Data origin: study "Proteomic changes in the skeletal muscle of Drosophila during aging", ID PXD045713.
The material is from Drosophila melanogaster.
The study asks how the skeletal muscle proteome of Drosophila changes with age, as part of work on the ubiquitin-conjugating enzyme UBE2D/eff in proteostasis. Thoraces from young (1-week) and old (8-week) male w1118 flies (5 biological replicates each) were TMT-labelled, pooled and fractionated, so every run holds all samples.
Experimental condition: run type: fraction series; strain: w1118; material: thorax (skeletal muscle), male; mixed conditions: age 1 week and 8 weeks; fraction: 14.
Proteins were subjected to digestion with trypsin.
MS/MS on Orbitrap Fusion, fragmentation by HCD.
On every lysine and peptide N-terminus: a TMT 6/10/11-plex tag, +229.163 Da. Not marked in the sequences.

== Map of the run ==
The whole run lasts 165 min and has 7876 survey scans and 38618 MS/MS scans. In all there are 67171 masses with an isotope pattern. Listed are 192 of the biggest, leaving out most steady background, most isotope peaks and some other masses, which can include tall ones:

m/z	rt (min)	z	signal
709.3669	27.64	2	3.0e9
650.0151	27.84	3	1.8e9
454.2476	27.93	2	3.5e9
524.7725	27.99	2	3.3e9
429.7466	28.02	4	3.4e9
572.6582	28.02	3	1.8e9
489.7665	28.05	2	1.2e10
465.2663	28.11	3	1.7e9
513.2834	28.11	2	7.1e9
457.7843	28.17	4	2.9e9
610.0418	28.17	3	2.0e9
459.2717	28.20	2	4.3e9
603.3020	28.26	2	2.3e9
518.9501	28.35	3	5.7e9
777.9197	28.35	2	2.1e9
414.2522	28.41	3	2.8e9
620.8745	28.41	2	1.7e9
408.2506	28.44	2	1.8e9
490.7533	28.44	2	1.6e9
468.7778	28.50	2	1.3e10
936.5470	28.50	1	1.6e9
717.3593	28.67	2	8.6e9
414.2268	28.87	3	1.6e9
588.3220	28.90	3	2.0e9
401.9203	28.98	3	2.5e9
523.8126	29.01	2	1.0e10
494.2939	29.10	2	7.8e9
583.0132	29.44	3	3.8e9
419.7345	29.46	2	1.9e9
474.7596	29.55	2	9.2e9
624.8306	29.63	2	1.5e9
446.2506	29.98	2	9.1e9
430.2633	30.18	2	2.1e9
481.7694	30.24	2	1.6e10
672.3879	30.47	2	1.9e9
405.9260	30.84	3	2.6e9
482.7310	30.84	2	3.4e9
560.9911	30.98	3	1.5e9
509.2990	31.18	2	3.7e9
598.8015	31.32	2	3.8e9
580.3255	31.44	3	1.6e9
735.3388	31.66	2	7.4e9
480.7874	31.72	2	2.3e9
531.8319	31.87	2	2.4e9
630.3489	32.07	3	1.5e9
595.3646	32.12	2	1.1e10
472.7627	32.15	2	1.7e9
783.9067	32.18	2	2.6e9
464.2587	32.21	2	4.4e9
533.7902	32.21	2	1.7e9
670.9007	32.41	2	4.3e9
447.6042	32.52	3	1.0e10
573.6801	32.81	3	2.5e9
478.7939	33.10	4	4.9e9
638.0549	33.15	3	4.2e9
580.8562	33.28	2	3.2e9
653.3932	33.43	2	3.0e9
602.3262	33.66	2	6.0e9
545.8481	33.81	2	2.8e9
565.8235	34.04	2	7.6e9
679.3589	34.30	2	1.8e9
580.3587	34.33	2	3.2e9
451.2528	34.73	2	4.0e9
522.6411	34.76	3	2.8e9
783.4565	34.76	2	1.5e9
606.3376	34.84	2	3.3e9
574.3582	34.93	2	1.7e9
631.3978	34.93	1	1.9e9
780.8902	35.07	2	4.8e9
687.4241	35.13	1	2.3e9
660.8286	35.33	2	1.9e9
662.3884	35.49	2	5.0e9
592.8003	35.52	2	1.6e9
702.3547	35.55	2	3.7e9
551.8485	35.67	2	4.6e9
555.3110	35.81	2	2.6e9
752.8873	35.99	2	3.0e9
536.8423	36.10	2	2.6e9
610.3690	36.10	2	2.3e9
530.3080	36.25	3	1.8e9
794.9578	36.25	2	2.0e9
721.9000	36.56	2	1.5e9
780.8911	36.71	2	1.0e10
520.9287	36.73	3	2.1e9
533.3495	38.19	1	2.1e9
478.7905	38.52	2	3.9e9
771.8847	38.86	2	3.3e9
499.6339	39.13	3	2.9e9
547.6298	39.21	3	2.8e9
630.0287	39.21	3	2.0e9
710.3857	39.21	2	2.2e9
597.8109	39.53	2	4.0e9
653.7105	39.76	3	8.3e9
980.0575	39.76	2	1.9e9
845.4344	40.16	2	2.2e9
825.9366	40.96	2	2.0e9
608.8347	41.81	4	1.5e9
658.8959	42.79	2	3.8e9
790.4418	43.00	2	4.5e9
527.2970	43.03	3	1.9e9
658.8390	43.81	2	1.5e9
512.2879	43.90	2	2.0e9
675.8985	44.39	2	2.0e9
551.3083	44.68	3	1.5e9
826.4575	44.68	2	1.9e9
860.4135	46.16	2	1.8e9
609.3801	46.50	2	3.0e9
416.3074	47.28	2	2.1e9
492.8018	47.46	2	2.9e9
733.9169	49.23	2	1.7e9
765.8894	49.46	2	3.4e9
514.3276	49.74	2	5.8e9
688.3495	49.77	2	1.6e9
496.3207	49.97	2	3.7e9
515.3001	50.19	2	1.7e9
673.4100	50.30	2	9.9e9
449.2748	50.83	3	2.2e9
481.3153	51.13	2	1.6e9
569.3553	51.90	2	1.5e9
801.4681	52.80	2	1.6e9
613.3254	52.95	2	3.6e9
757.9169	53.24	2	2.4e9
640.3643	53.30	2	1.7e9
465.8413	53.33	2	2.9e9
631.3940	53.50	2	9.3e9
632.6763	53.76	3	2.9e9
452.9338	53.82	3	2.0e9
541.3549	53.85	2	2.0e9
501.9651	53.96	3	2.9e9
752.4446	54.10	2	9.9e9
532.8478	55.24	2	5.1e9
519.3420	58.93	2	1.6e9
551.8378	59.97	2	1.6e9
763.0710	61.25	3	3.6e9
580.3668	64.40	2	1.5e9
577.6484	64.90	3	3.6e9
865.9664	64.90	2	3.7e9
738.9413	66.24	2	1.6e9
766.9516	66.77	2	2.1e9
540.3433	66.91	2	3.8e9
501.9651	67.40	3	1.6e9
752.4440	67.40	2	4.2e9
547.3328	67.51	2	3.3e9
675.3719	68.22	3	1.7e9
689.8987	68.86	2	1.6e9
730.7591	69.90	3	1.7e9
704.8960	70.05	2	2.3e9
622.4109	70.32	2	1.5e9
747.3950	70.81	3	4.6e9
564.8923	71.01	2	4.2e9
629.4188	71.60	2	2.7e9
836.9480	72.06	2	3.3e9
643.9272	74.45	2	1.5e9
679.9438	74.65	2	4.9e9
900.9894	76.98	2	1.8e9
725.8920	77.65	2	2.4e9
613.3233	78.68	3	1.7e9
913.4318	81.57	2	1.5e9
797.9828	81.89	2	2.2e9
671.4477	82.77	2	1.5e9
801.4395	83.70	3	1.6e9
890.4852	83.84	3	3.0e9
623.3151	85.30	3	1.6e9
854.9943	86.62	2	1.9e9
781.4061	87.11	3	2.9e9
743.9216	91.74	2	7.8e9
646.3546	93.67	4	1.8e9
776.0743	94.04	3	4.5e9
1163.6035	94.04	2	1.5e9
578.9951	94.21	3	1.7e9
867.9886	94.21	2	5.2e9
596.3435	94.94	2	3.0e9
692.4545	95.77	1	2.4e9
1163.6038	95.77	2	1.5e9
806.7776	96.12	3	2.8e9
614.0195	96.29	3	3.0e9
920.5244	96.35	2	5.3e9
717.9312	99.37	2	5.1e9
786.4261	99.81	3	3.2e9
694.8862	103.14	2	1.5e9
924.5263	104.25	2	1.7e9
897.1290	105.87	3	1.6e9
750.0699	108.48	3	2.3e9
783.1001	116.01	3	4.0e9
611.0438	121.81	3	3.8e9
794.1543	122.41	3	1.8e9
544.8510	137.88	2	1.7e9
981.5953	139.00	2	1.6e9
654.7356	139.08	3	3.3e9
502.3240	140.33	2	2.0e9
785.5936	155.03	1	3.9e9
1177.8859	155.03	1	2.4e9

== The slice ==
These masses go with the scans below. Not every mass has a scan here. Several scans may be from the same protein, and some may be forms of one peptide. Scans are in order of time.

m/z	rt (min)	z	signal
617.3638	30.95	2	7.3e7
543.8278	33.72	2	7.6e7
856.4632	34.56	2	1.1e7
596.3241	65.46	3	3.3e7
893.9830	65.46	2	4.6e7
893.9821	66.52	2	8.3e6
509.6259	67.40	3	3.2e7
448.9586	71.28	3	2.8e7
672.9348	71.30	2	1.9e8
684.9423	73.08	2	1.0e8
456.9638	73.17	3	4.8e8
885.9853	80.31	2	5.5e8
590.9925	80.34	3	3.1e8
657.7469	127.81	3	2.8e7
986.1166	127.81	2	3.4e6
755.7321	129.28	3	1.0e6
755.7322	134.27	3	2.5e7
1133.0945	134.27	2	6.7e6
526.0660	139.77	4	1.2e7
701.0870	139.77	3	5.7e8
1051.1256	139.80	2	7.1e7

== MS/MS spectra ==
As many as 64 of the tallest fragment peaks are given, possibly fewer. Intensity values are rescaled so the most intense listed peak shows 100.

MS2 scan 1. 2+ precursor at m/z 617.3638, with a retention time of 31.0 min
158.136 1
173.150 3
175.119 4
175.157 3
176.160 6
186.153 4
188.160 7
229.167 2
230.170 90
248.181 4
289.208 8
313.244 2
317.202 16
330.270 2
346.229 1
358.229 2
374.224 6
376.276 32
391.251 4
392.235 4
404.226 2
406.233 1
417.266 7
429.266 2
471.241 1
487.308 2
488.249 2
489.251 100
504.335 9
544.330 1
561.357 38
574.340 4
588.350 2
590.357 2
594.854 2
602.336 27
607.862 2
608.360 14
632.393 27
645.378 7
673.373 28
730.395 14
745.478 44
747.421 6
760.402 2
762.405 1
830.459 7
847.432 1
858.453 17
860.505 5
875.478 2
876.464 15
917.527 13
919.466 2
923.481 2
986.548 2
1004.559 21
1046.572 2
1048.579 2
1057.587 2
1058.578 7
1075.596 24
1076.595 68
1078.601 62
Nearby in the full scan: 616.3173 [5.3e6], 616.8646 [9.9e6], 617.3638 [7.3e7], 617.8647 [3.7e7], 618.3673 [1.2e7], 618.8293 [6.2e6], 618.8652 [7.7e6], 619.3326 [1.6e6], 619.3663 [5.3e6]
Peak annotations: 489.25 -> b3 | 230.17 -> cleaved tag | 745.48 -> y5 | 561.36 -> y3 | 376.28 -> y1 | 673.37 -> b5 | 602.34 -> b4 | 632.39 -> y4 | 858.45 -> b7 | 317.20 -> b1 | 608.36 -> prec-H2O++ | 730.40 -> b6 | 917.53 -> y7 | 504.34 -> y2 | 289.21 -> a1 | 830.46 -> a7 | 645.38 -> a5 | 374.22 -> b2 | 860.51 -> y6 | 574.34 -> a4 | 487.31 -> y2-NH3 | 346.23 -> a2 | 471.24 -> b3-H2O | 544.33 -> y3-NH3
Best match: SGDLAGQK (99%)

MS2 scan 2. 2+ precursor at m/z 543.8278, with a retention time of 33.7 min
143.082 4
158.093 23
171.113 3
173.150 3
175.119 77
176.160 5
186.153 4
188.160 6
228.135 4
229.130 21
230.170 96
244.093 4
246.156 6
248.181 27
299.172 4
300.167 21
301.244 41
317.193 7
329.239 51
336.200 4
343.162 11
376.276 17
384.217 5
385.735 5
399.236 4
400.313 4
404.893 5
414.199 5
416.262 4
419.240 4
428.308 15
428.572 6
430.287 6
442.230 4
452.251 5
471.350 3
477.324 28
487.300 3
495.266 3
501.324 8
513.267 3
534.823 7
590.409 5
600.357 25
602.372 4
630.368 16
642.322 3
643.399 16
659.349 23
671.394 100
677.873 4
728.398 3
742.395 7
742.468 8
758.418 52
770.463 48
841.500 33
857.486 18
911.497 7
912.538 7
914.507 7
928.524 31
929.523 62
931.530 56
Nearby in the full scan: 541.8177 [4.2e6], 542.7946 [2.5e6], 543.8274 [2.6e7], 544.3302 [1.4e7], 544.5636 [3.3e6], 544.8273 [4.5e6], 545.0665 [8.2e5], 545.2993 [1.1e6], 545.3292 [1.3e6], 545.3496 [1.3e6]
Peak annotations: 671.39 -> b5 | 230.17 -> cleaved tag | 175.12 -> y1 | 758.42 -> y8 | 329.24 -> b1 | 770.46 -> b6 | 301.24 -> a1 | 841.50 -> b7 | 600.36 -> b4 | 659.35 -> y7 | 158.09 -> y1-NH3 | 300.17 -> y3-NH3 | 229.13 -> y2-NH3 | 643.40 -> a5 | 428.31 -> b2 | 343.16 -> int VDGA | 742.47 -> a6 | 912.54 -> b8 | 317.19 -> y3 | 534.82 -> prec-H2O++ | 246.16 -> y2 | 244.09 -> int DGA | 228.14 -> int GAV | 399.24 -> y4-NH3 | 400.31 -> a2 | 143.08 -> int AA | 299.17 -> int GAVA | 416.26 -> y4 | 642.32 -> y7-NH3 | 487.30 -> y5 | 171.11 -> int AV
Best match: VVDGAVAAR (99%)

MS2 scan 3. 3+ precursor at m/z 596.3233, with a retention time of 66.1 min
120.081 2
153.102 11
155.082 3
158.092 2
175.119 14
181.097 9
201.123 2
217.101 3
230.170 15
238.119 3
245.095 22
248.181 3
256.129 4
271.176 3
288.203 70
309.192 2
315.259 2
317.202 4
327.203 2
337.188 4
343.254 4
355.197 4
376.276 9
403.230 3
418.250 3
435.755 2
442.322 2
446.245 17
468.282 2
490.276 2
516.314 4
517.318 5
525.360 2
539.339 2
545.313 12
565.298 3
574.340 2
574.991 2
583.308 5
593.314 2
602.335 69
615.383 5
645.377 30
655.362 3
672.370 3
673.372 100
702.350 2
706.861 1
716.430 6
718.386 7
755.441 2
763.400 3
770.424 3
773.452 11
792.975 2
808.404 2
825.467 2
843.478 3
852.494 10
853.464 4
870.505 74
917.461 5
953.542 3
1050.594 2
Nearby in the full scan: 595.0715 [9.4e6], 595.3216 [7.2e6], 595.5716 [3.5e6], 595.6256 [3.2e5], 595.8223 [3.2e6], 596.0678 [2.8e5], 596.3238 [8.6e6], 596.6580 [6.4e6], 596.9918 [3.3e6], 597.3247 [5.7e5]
Peak annotations: 673.37 -> b5 | 870.51 -> y8 | 288.20 -> y2 | 602.34 -> b4 | 645.38 -> a5 | 245.10 -> int PM(ox) | 446.25 -> b2 | 230.17 -> cleaved tag | 175.12 -> y1 | 545.31 -> b3 | 773.45 -> y7 | 852.49 -> y8-H2O | 716.43 -> y6 | 517.32 -> a3 | 917.46 -> b7 | 583.31 -> int PGTVID | 615.38 -> y5 | 516.31 -> y4 | 853.46 -> b7-CH4SO | 355.20 -> int PGTV | 256.13 -> int PGT | 317.20 -> b1 | 418.25 -> a2 | 271.18 -> y2-NH3 | 238.12 -> int PGT-H2O | 770.42 -> b6 | 217.10 -> int PM(ox)-CO | 953.54 -> y9-CH4SO | 403.23 -> y3 | 655.36 -> b5-H2O | 155.08 -> int PG | 158.09 -> y1-NH3 | 755.44 -> y7-H2O | 574.34 -> a4 | 468.28 -> int PGTVI | 593.31 -> y11++ | 201.12 -> int TV | 574.99 -> prec-CH4SO+++ | 435.76 -> y8++ | 1050.59 -> y10-CH4SO
Best match: SEVGAPM(ox)PGTVIDIR (99%)

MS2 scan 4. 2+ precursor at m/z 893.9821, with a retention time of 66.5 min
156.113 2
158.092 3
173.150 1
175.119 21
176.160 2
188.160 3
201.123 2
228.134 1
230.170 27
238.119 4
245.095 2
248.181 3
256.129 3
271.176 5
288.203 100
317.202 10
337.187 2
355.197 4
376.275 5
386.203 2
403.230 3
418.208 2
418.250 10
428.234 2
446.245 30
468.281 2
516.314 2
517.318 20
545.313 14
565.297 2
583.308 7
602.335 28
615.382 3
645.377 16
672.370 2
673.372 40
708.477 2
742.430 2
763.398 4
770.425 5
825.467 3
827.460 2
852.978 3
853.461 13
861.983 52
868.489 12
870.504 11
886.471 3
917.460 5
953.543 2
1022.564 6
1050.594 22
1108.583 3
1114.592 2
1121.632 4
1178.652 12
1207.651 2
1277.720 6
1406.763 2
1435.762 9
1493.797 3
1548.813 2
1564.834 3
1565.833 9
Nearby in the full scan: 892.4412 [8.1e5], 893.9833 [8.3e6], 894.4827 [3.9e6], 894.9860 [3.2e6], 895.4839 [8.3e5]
Same neutral mass as scan 3, at another charge and at about the same time. The peaks in common include that scan's b6, b7, y1, y2, y3, y4, y5 and y8.
Peak annotations: 288.20 -> y2 | 861.98 -> prec-CH4SO++ | 673.37 -> b5 | 446.25 -> b2 | 602.34 -> b4 | 230.17 -> cleaved tag | 1050.59 -> y10-CH4SO | 175.12 -> y1 | 517.32 -> a3 | 645.38 -> a5 | 545.31 -> b3 | 853.46 -> b7-CH4SO | 1178.65 -> y12-CH4SO | 870.50 -> y8 | 418.25 -> a2 | 317.20 -> b1 | 1435.76 -> b13-CH4SO | 583.31 -> int PGTVID | 1277.72 -> y13-CH4SO | 271.18 -> y2-NH3 | 917.46 -> b7 | 770.43 -> b6 | 238.12 -> int PGT-H2O | 1121.63 -> y11-CH4SO | 355.20 -> int PGTV | 158.09 -> y1-NH3 | 403.23 -> y3 | 1108.58 -> b10-CH4SO | 615.38 -> y5 | 256.13 -> int PGT | 1406.76 -> y14-CH4SO | 953.54 -> y9-CH4SO | 245.10 -> int PM(ox) | 742.43 -> a6 | 516.31 -> y4 | 1207.65 -> b11-CH4SO | 201.12 -> int TV | 468.28 -> int PGTVI | 386.20 -> y3-NH3 | 1114.59 -> y10 | 428.23 -> b2-H2O | 228.13 -> int VGA
Best match: SEVGAPM(ox)PGTVIDIR (99%)

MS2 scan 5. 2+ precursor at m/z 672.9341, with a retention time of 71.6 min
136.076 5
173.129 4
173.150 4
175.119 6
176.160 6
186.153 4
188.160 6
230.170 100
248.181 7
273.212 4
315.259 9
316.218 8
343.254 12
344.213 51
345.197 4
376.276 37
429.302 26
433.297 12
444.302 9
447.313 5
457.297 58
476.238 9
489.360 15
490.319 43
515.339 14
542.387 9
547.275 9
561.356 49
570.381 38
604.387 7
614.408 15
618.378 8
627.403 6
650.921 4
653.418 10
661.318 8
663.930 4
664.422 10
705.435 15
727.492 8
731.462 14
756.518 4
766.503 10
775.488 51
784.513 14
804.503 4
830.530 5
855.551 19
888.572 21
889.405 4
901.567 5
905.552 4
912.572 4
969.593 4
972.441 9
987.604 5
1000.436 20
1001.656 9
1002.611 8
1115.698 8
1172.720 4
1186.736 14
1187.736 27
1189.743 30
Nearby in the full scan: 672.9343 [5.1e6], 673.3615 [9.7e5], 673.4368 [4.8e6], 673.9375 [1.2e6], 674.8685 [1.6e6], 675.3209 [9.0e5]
Peak annotations: 230.17 -> cleaved tag | 490.32 -> y2 | 376.28 -> y1 | 855.55 -> b6 | 614.41 -> b4 | 731.46 -> y4 | 515.34 -> b3 | 343.25 -> b1 | 664.42 -> prec-NH3++ | 315.26 -> a1 | 444.30 -> b2 | 727.49 -> b5 | 618.38 -> y3 | 1002.61 -> y7 | 901.57 -> y6 | 830.53 -> y5 | 969.59 -> b7 | 663.93 -> prec-H2O++
Best match: LTAVLQNK (99%)

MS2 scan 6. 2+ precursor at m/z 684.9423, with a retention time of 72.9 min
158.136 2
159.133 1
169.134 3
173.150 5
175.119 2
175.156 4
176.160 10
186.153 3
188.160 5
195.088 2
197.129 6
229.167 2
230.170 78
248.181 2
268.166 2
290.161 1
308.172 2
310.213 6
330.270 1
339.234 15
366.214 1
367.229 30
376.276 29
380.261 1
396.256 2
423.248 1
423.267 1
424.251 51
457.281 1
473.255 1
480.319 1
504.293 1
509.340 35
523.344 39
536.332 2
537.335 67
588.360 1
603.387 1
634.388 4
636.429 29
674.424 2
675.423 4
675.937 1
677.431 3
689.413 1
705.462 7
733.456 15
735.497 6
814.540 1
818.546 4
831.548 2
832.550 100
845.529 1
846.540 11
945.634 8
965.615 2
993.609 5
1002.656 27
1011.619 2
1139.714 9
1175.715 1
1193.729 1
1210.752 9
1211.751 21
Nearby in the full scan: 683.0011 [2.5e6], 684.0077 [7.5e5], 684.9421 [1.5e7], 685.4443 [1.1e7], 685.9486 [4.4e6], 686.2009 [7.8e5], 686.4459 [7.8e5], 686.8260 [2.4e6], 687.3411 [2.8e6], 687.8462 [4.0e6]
Peak annotations: 832.55 -> y5 | 230.17 -> cleaved tag | 537.34 -> b3 | 424.25 -> b2 | 523.34 -> y2 | 509.34 -> a3 | 367.23 -> b1 | 376.28 -> y1 | 636.43 -> y3 | 1002.66 -> y7 | 733.46 -> b5 | 339.23 -> a1 | 846.54 -> b6 | 945.63 -> y6 | 705.46 -> a5 | 735.50 -> y4 | 197.13 -> int PV | 310.21 -> int LPV | 993.61 -> b7 | 818.55 -> a6 | 634.39 -> b4 | 169.13 -> int PV-CO | 396.26 -> a2 | 268.17 -> int GLP | 965.62 -> a7 | 457.28 -> int PVIF | 675.94 -> prec-H2O++
Best match: HGLPVIFK (99%)

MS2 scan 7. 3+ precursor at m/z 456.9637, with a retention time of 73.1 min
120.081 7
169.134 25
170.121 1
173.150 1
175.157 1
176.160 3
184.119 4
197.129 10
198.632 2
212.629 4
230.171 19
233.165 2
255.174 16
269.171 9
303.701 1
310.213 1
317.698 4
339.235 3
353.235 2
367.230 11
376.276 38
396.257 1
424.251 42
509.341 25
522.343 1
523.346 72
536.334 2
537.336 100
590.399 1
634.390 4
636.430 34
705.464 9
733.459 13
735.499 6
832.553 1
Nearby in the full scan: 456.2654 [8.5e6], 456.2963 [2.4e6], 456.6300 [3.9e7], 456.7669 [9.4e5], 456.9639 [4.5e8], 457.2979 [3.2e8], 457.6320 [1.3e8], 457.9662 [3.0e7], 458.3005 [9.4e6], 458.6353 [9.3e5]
Same neutral mass as scan 6, at another charge and at about the same time. The peaks in common include scan 6's b3, b4, b5, y1, y2, y3, y4 and y5.
Peak annotations: 537.34 -> b3 | 523.35 -> y2 | 424.25 -> b2 | 376.28 -> y1 | 636.43 -> y3 | 169.13 -> int PV-CO | 509.34 -> a3 | 230.17 -> cleaved tag | 733.46 -> b5 | 367.23 -> b1 | 197.13 -> int PV | 269.17 -> b3++ | 705.46 -> a5 | 120.08 -> imm F | 735.50 -> y4 | 634.39 -> b4 | 184.12 -> b1++ | 317.70 -> b4++ | 212.63 -> b2++ | 339.24 -> a1 | 396.26 -> a2 | 832.55 -> y5 | 310.21 -> int LPV
Best match: HGLPVIFK (99%)

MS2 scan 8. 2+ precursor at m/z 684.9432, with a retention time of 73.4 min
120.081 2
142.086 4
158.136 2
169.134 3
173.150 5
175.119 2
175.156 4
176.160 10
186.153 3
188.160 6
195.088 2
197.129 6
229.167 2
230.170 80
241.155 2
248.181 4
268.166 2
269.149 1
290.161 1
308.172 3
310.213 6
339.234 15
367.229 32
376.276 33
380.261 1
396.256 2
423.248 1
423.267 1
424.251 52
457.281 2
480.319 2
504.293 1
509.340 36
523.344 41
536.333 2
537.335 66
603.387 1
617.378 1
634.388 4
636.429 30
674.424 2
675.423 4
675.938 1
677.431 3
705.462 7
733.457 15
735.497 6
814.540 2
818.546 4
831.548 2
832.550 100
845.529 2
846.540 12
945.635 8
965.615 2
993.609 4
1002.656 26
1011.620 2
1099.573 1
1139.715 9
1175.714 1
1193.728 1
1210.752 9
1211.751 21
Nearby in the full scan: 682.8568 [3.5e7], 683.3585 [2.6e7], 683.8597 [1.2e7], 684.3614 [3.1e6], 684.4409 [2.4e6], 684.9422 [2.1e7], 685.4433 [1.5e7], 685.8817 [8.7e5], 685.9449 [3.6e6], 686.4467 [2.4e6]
Same precursor as scan 6. Shared peaks include scan 6's b7, y1, y2, y3, y4, y5, y6 and y7.
Peak annotations: 832.55 -> y5 | 230.17 -> cleaved tag | 537.34 -> b3 | 424.25 -> b2 | 523.34 -> y2 | 509.34 -> a3 | 376.28 -> y1 | 367.23 -> b1 | 636.43 -> y3 | 1002.66 -> y7 | 733.46 -> b5 | 339.23 -> a1 | 846.54 -> b6 | 945.64 -> y6 | 705.46 -> a5 | 735.50 -> y4 | 197.13 -> int PV | 310.21 -> int LPV | 993.61 -> b7 | 634.39 -> b4 | 818.55 -> a6 | 169.13 -> int PV-CO | 268.17 -> int GLP | 396.26 -> a2 | 965.62 -> a7 | 120.08 -> imm F | 457.28 -> int PVIF | 675.94 -> prec-H2O++
Best match: HGLPVIFK (99%)

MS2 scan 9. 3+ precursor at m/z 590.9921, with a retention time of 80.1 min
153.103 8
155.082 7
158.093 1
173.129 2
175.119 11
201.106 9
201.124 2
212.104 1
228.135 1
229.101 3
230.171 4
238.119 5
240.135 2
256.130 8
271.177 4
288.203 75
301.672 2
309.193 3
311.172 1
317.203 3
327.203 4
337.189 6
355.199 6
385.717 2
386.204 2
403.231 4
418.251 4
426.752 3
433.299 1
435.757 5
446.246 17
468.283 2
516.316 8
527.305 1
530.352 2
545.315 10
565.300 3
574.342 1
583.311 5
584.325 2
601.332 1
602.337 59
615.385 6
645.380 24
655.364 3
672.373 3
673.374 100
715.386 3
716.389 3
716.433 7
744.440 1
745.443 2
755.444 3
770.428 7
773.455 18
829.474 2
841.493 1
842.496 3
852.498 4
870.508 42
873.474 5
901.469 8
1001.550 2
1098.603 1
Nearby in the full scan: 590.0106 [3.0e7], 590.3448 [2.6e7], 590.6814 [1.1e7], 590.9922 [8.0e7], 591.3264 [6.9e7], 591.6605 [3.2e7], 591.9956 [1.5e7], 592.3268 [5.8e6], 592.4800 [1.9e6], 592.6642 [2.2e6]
Compared with scan 3, the neutral mass is about 15.99 Da lighter. The peaks in common include scan 3's y2, y3, y4, y5, y6, y7, y8 and y8++. Moved by the same mass: that scan's b7 to 901.47.
Peak annotations: 673.37 -> b5 | 288.20 -> y2 | 602.34 -> b4 | 870.51 -> y8 | 645.38 -> a5 | 773.46 -> y7 | 446.25 -> b2 | 175.12 -> y1 | 545.32 -> b3 | 201.11 -> int PM-CO | 516.32 -> y4 | 901.47 -> b7 | 256.13 -> int PGT | 716.43 -> y6 | 155.08 -> int PG | 770.43 -> b6 | 615.39 -> y5 | 355.20 -> int PGTV | 238.12 -> int PGT-H2O | 583.31 -> int PGTVID | 435.76 -> y8++ | 873.47 -> a7 | 230.17 -> cleaved tag | 403.23 -> y3 | 418.25 -> a2 | 271.18 -> y2-NH3 | 852.50 -> y8-H2O | 426.75 -> y8-H2O++ | 317.20 -> b1 | 655.36 -> b5-H2O | 755.44 -> y7-H2O | 229.10 -> int PM | 201.12 -> int TV | 468.28 -> int PGTVI | 1001.55 -> y9 | 584.33 -> b4-H2O | 386.20 -> y3-NH3 | 173.13 -> int TV-CO | 158.09 -> y1-NH3 | 1098.60 -> y10 | 527.31 -> b3-H2O | 228.14 -> int VGA | 574.34 -> a4
Best match: SEVGAPMPGTVIDIR (99%)

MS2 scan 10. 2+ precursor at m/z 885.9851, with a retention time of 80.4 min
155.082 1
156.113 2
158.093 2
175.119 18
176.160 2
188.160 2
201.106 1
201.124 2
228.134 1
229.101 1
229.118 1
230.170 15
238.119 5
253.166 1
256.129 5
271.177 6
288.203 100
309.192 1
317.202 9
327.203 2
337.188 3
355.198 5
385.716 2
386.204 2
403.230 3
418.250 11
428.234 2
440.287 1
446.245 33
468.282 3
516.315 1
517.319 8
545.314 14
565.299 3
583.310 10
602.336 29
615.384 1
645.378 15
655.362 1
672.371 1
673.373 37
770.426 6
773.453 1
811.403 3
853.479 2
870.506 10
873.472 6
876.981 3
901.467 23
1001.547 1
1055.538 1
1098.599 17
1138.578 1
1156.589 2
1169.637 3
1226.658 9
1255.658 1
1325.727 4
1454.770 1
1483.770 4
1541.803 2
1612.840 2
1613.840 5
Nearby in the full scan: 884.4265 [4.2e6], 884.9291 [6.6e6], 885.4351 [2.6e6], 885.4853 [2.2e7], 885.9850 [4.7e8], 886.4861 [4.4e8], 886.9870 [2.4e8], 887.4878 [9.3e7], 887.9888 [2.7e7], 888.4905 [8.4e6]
The same neutral mass as scan 9, at another charge and at about the same time. The peaks in common include that scan's y2, y3, y4, y5, y7, y8, y9 and y10.
Peak annotations: 288.20 -> y2 | 673.37 -> b5 | 446.25 -> b2 | 602.34 -> b4 | 901.47 -> b7 | 175.12 -> y1 | 1098.60 -> y10 | 645.38 -> a5 | 230.17 -> cleaved tag | 545.31 -> b3 | 418.25 -> a2 | 583.31 -> int PGTVID | 870.51 -> y8 | 1226.66 -> y12 | 317.20 -> b1 | 517.32 -> a3 | 770.43 -> b6 | 873.47 -> a7 | 271.18 -> y2-NH3 | 238.12 -> int PGT-H2O | 355.20 -> int PGTV | 256.13 -> int PGT | 1325.73 -> y13 | 1483.77 -> b13 | 403.23 -> y3 | 468.28 -> int PGTVI | 1169.64 -> y11 | 876.98 -> prec-H2O++ | 158.09 -> y1-NH3 | 853.48 -> y8-NH3 | 386.20 -> y3-NH3 | 201.12 -> int TV | 1156.59 -> b10 | 428.23 -> b2-H2O | 516.32 -> y4 | 1001.55 -> y9 | 228.13 -> int VGA | 1454.77 -> y14 | 1138.58 -> b10-H2O | 655.36 -> b5-H2O | 155.08 -> int PG | 1255.66 -> b11 | 229.10 -> int PM | 229.12 -> int EV | 615.38 -> y5 | 1055.54 -> b9 | 773.45 -> y7 | 201.11 -> int PM-CO
Best match: SEVGAPMPGTVIDIR (99%)

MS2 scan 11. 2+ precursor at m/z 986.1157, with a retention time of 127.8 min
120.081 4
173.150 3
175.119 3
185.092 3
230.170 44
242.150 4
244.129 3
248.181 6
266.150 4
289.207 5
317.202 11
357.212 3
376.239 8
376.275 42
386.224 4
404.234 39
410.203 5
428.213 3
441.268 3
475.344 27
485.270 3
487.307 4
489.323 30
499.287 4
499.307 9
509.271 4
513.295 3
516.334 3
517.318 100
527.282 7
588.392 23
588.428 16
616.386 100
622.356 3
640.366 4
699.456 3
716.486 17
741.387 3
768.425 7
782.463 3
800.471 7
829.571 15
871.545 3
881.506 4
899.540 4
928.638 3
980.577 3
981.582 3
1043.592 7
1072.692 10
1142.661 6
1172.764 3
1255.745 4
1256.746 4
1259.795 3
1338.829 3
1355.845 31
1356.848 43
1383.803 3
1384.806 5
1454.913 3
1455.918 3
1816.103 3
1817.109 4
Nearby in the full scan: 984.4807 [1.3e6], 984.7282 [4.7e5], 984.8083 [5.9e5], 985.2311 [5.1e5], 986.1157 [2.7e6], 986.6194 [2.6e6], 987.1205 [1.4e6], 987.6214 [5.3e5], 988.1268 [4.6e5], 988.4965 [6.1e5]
Peak annotations: 517.32 -> b3 | 616.39 -> b4 | 230.17 -> cleaved tag | 1356.85 -> y11 iso1 | 376.28 -> y1 | 404.23 -> b2 | 1355.85 -> y11 | 489.32 -> a3 | 475.34 -> y2 | 588.39 -> a4 | 716.49 -> y4 | 588.43 -> y3 | 829.57 -> y5 | 317.20 -> b1 | 1072.69 -> y8 | 499.31 -> b3-H2O | 376.24 -> a2 | 800.47 -> b6 | 527.28 -> int PSVSGV | 1043.59 -> b9 | 1142.66 -> b10 | 289.21 -> a1 | 1384.81 -> b12 iso1 | 242.15 -> int LQ | 1256.75 -> b11 iso1 | 899.54 -> b7 | 1255.75 -> b11 | 386.22 -> b2-H2O | 1455.92 -> y12 iso1 | 1383.80 -> b12 | 928.64 -> y6 | 185.09 -> int PS | 1338.83 -> y11-NH3 | 699.46 -> y4-NH3 | 871.55 -> a7 | 782.46 -> b6-H2O | 1454.91 -> y12 | 357.21 -> int SGVL | 244.13 -> int VSG | 428.21 -> int PSVSG
Best match: SSLVPSVSGVLQIVK (99%)

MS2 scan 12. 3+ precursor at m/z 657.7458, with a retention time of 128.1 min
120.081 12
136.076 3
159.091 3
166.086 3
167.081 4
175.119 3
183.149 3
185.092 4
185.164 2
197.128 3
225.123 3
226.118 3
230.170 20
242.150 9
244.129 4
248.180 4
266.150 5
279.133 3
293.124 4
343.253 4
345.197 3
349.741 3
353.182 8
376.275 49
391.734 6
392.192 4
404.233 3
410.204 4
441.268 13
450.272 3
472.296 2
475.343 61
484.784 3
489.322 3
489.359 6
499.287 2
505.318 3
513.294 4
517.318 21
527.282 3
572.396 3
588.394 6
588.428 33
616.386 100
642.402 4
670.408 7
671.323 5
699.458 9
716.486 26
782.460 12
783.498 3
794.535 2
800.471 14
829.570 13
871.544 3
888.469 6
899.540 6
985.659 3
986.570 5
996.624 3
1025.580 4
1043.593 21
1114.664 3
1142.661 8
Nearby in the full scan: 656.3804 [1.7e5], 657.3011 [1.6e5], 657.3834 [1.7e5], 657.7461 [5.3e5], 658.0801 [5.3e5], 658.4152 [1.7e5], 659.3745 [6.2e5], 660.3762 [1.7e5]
The same neutral mass as scan 11, in a different charge state and at about the same time. The peaks in common include scan 11's b7, b9, b10, y1, y2, y3, y4 and y5.
Peak annotations: 616.39 -> b4 | 475.34 -> y2 | 376.28 -> y1 | 588.43 -> y3 | 716.49 -> y4 | 517.32 -> b3 | 1043.59 -> b9 | 230.17 -> cleaved tag | 800.47 -> b6 | 829.57 -> y5 | 782.46 -> b6-H2O | 699.46 -> y4-NH3 | 242.15 -> int LQ | 1142.66 -> b10 | 899.54 -> b7 | 588.39 -> a4 | 986.57 -> b8 | 167.08 -> int PS-H2O | 1025.58 -> b9-H2O | 244.13 -> int VSG | 185.09 -> int PS | 197.13 -> int VP | 489.32 -> a3 | 404.23 -> b2 | 1114.66 -> a10 | 226.12 -> int VSG-H2O | 527.28 -> int PSVSGV | 985.66 -> y7 | 871.54 -> a7
Best match: SSLVPSVSGVLQIVK (99%)

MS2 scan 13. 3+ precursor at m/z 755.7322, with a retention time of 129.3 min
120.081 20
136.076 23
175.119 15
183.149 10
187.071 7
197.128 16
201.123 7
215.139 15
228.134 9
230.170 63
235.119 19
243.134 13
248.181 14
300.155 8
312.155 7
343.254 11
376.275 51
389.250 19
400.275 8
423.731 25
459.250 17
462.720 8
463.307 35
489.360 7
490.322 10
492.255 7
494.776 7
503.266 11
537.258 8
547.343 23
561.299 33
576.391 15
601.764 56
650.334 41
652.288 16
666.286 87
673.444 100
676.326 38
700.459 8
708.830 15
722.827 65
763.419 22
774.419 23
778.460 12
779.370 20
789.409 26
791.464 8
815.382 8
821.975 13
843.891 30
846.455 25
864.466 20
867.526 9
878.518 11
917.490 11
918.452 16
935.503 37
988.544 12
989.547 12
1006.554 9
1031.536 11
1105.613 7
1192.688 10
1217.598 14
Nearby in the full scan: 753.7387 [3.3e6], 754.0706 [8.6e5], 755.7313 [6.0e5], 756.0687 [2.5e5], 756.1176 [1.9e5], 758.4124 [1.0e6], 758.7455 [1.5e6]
Peak annotations: 230.17 -> cleaved tag | 650.33 -> b4 | 676.33 -> y6 | 935.50 -> b7 | 561.30 -> y5 | 789.41 -> y7 | 846.46 -> b6-H2O | 763.42 -> b5 | 864.47 -> b6 | 120.08 -> imm F | 389.25 -> y3 | 918.45 -> y8 | 175.12 -> y1 | 1217.60 -> y11 | 503.27 -> b3 | 917.49 -> b7-H2O | 1031.54 -> y9 | 300.16 -> int IGE | 1105.61 -> b9
Best match: EGSFLTAIGELELDGDTLR (99%)

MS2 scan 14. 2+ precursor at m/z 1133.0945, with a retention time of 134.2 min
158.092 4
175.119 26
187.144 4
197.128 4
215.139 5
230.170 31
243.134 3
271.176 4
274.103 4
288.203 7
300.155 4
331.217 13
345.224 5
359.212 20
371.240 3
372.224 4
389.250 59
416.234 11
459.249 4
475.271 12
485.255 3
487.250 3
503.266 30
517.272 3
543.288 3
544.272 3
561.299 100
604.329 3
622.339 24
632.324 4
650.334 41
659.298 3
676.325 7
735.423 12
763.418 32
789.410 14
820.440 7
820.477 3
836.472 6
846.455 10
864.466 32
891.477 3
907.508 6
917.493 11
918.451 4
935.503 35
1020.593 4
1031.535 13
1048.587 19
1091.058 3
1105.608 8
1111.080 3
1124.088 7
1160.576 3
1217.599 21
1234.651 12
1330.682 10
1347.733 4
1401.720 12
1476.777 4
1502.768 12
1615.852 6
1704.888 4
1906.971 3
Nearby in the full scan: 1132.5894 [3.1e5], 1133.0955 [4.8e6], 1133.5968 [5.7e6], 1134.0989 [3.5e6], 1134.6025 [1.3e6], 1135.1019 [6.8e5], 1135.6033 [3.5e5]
Same neutral mass as scan 13, in a different charge state, but 5 min later. Recurring here: that scan's y1, y3, y5, y6, y7, y8, y9 and y11.
Peak annotations: 561.30 -> y5 | 389.25 -> y3 | 650.33 -> b4 | 935.50 -> b7 | 864.47 -> b6 | 763.42 -> b5 | 230.17 -> cleaved tag | 503.27 -> b3 | 175.12 -> y1 | 622.34 -> a4 | 1217.60 -> y11 | 359.21 -> b1 | 1048.59 -> b8 | 789.41 -> y7 | 331.22 -> a1 | 1031.54 -> y9 | 735.42 -> a5 | 475.27 -> a3 | 1401.72 -> y13 | 1234.65 -> b10 | 1502.77 -> y14 | 917.49 -> b7-H2O | 416.23 -> b2 | 1330.68 -> y12 | 846.46 -> b6-H2O | 1105.61 -> b9 | 1124.09 -> prec-H2O++ | 288.20 -> y2 | 676.33 -> y6 | 1615.85 -> y15 | 907.51 -> a7 | 836.47 -> a6 | 215.14 -> int LT | 632.32 -> b4-H2O | 1347.73 -> b11 | 271.18 -> y2-NH3 | 1476.78 -> b12 | 1020.59 -> a8 | 918.45 -> y8 | 158.09 -> y1-NH3 | 197.13 -> int LT-H2O | 372.22 -> y3-NH3 | 1704.89 -> b14 | 274.10 -> int GDT | 187.14 -> int LT-CO | 300.16 -> int IGE | 487.25 -> y4-NH3 | 1906.97 -> y18 | 659.30 -> y6-NH3 | 544.27 -> y5-NH3 | 1160.58 -> y10 | 243.13 -> int EL | 485.26 -> b3-H2O | 371.24 -> y3-H2O | 543.29 -> y5-H2O
Best match: EGSFLTAIGELELDGDTLR (99%)

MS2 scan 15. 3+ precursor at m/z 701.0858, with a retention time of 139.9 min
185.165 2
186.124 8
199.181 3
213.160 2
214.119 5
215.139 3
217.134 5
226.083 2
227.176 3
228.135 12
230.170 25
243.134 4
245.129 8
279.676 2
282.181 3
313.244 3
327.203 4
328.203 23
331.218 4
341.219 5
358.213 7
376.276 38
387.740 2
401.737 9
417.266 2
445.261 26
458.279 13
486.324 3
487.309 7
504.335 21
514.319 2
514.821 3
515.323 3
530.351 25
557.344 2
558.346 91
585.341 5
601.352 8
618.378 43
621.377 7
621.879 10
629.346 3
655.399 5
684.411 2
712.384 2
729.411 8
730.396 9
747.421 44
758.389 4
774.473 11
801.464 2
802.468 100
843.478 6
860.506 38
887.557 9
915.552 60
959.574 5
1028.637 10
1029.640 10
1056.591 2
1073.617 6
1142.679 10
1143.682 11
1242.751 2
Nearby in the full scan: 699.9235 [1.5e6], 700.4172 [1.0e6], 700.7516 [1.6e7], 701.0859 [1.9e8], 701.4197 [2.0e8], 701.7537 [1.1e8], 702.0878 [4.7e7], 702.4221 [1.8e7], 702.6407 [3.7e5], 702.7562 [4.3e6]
Peak annotations: 802.47 -> b5 | 558.35 -> b3 | 915.55 -> b6 | 747.42 -> y4 | 618.38 -> y3 | 860.51 -> y5 | 376.28 -> y1 | 445.26 -> b2 | 230.17 -> cleaved tag | 530.35 -> a3 | 504.34 -> y2 | 228.14 -> int NI | 1143.68 -> b8 iso1 | 774.47 -> a5 | 1142.68 -> b8 | 1029.64 -> b7 iso1 | 1028.64 -> b7 | 887.56 -> a6 | 730.40 -> y4-NH3 | 729.41 -> y4-H2O | 601.35 -> y3-NH3 | 186.12 -> int NV-CO | 245.13 -> int PF | 358.21 -> int IPF | 487.31 -> y2-NH3 | 843.48 -> y5-NH3 | 1073.62 -> y7 | 959.57 -> y6 | 217.13 -> int PF-CO | 214.12 -> int NV | 585.34 -> y8-NH3++ | 341.22 -> int LLN | 655.40 -> b4 | 327.20 -> int LNV | 243.13 -> int LE | 331.22 -> b1 | 199.18 -> int LL-CO | 227.18 -> int LL | 215.14 -> int LE-CO | 486.32 -> y2-H2O | 1056.59 -> y7-NH3 | 185.17 -> int VL-CO | 417.27 -> a2 | 213.16 -> int VL | 684.41 -> int PFLLNV
Best match: TNIPFLLNVLENQK (99%)

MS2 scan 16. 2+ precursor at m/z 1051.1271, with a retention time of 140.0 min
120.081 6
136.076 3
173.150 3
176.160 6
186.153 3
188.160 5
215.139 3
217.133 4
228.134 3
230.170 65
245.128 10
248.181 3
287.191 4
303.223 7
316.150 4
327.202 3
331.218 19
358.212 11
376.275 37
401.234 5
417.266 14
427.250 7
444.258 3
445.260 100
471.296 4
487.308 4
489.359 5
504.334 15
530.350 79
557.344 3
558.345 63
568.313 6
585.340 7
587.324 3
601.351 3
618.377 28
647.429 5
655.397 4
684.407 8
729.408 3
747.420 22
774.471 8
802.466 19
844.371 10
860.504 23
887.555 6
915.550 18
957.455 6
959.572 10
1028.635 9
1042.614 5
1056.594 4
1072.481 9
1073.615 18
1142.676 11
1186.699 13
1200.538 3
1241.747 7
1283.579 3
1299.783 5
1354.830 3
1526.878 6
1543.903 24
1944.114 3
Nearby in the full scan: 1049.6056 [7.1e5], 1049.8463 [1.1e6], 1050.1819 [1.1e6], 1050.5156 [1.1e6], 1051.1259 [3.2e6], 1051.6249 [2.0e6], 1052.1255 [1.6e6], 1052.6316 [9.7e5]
Same neutral mass as scan 15, in a different charge state and at about the same time. Recurring here: scan 15's b8, y1, y2, y3, y4, y5, y6 and y7.
Peak annotations: 445.26 -> b2 | 530.35 -> a3 | 230.17 -> cleaved tag | 558.35 -> b3 | 376.28 -> y1 | 618.38 -> y3 | 1543.90 -> y11 | 860.50 -> y5 | 747.42 -> y4 | 802.47 -> b5 | 331.22 -> b1 | 1073.62 -> y7 | 915.55 -> b6 | 504.33 -> y2 | 417.27 -> a2 | 1186.70 -> y8 | 358.21 -> int IPF | 1142.68 -> b8 | 959.57 -> y6 | 245.13 -> int PF | 1028.64 -> b7 | 684.41 -> int PFLLNV | 774.47 -> a5 | 427.25 -> b2-H2O | 585.34 -> y8-NH3++ | 1241.75 -> b9 | 303.22 -> a1 | 887.56 -> a6 | 120.08 -> imm F | 1526.88 -> y11-NH3 | 1042.61 -> prec-NH3++ | 1299.78 -> y9 | 471.30 -> int IPFL | 1056.59 -> y7-NH3 | 655.40 -> b4 | 217.13 -> int PF-CO | 487.31 -> y2-NH3 | 729.41 -> y4-H2O | 601.35 -> y3-NH3 | 327.20 -> int LNV | 228.13 -> int NI | 1354.83 -> b10
Best match: TNIPFLLNVLENQK (99%)

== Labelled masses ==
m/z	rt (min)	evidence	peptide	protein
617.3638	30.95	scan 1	SGDLAGQK	Dlat
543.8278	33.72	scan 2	VVDGAVAAR	Dlat
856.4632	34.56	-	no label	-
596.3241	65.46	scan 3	SEVGAPM(ox)PGTVIDIR	Pcb
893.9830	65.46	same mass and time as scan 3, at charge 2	SEVGAPM(ox)PGTVIDIR	Pcb
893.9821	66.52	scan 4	SEVGAPM(ox)PGTVIDIR	Pcb
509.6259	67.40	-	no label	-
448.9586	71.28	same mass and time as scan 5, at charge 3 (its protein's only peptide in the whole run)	LTAVLQNK	AlaRS-m (rests on one peptide)
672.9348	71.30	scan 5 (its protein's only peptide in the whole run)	LTAVLQNK	AlaRS-m (rests on one peptide)
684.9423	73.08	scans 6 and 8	HGLPVIFK	Pcb
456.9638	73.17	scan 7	HGLPVIFK	Pcb
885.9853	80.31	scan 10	SEVGAPMPGTVIDIR	Pcb
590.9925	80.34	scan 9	SEVGAPMPGTVIDIR	Pcb
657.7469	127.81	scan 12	SSLVPSVSGVLQIVK	Mul1
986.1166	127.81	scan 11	SSLVPSVSGVLQIVK	Mul1
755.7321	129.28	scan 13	EGSFLTAIGELELDGDTLR	Mul1
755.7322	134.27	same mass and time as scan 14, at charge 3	EGSFLTAIGELELDGDTLR	Mul1
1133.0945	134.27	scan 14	EGSFLTAIGELELDGDTLR	Mul1
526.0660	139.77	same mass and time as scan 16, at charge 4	TNIPFLLNVLENQK	Pcb
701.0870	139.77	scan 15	TNIPFLLNVLENQK	Pcb
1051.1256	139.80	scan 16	TNIPFLLNVLENQK	Pcb

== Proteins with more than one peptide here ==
- Scans 1 and 2: 2 peptides of dihydrolipoyllysine-residue acetyltransferase (Dlat, Q9VM14). These scans cover residues 255-262 and 487-495 of its 512 residues.
- Scans 3, 4, 6, 7, 8, 9, 10, 15 and 16: 3 peptides of Pyruvate carboxylase (Pcb, Q0E9E2). These scans cover residues 189-196, 459-472 and 1129-1143 of its 1197 residues.
- Scans 11, 12, 13 and 14: 2 peptides of Mitochondrial E3 ubiquitin protein ligase 1 (Mul1, Q9VZJ9). These scans cover residues 76-90 and 181-199 of its 338 residues.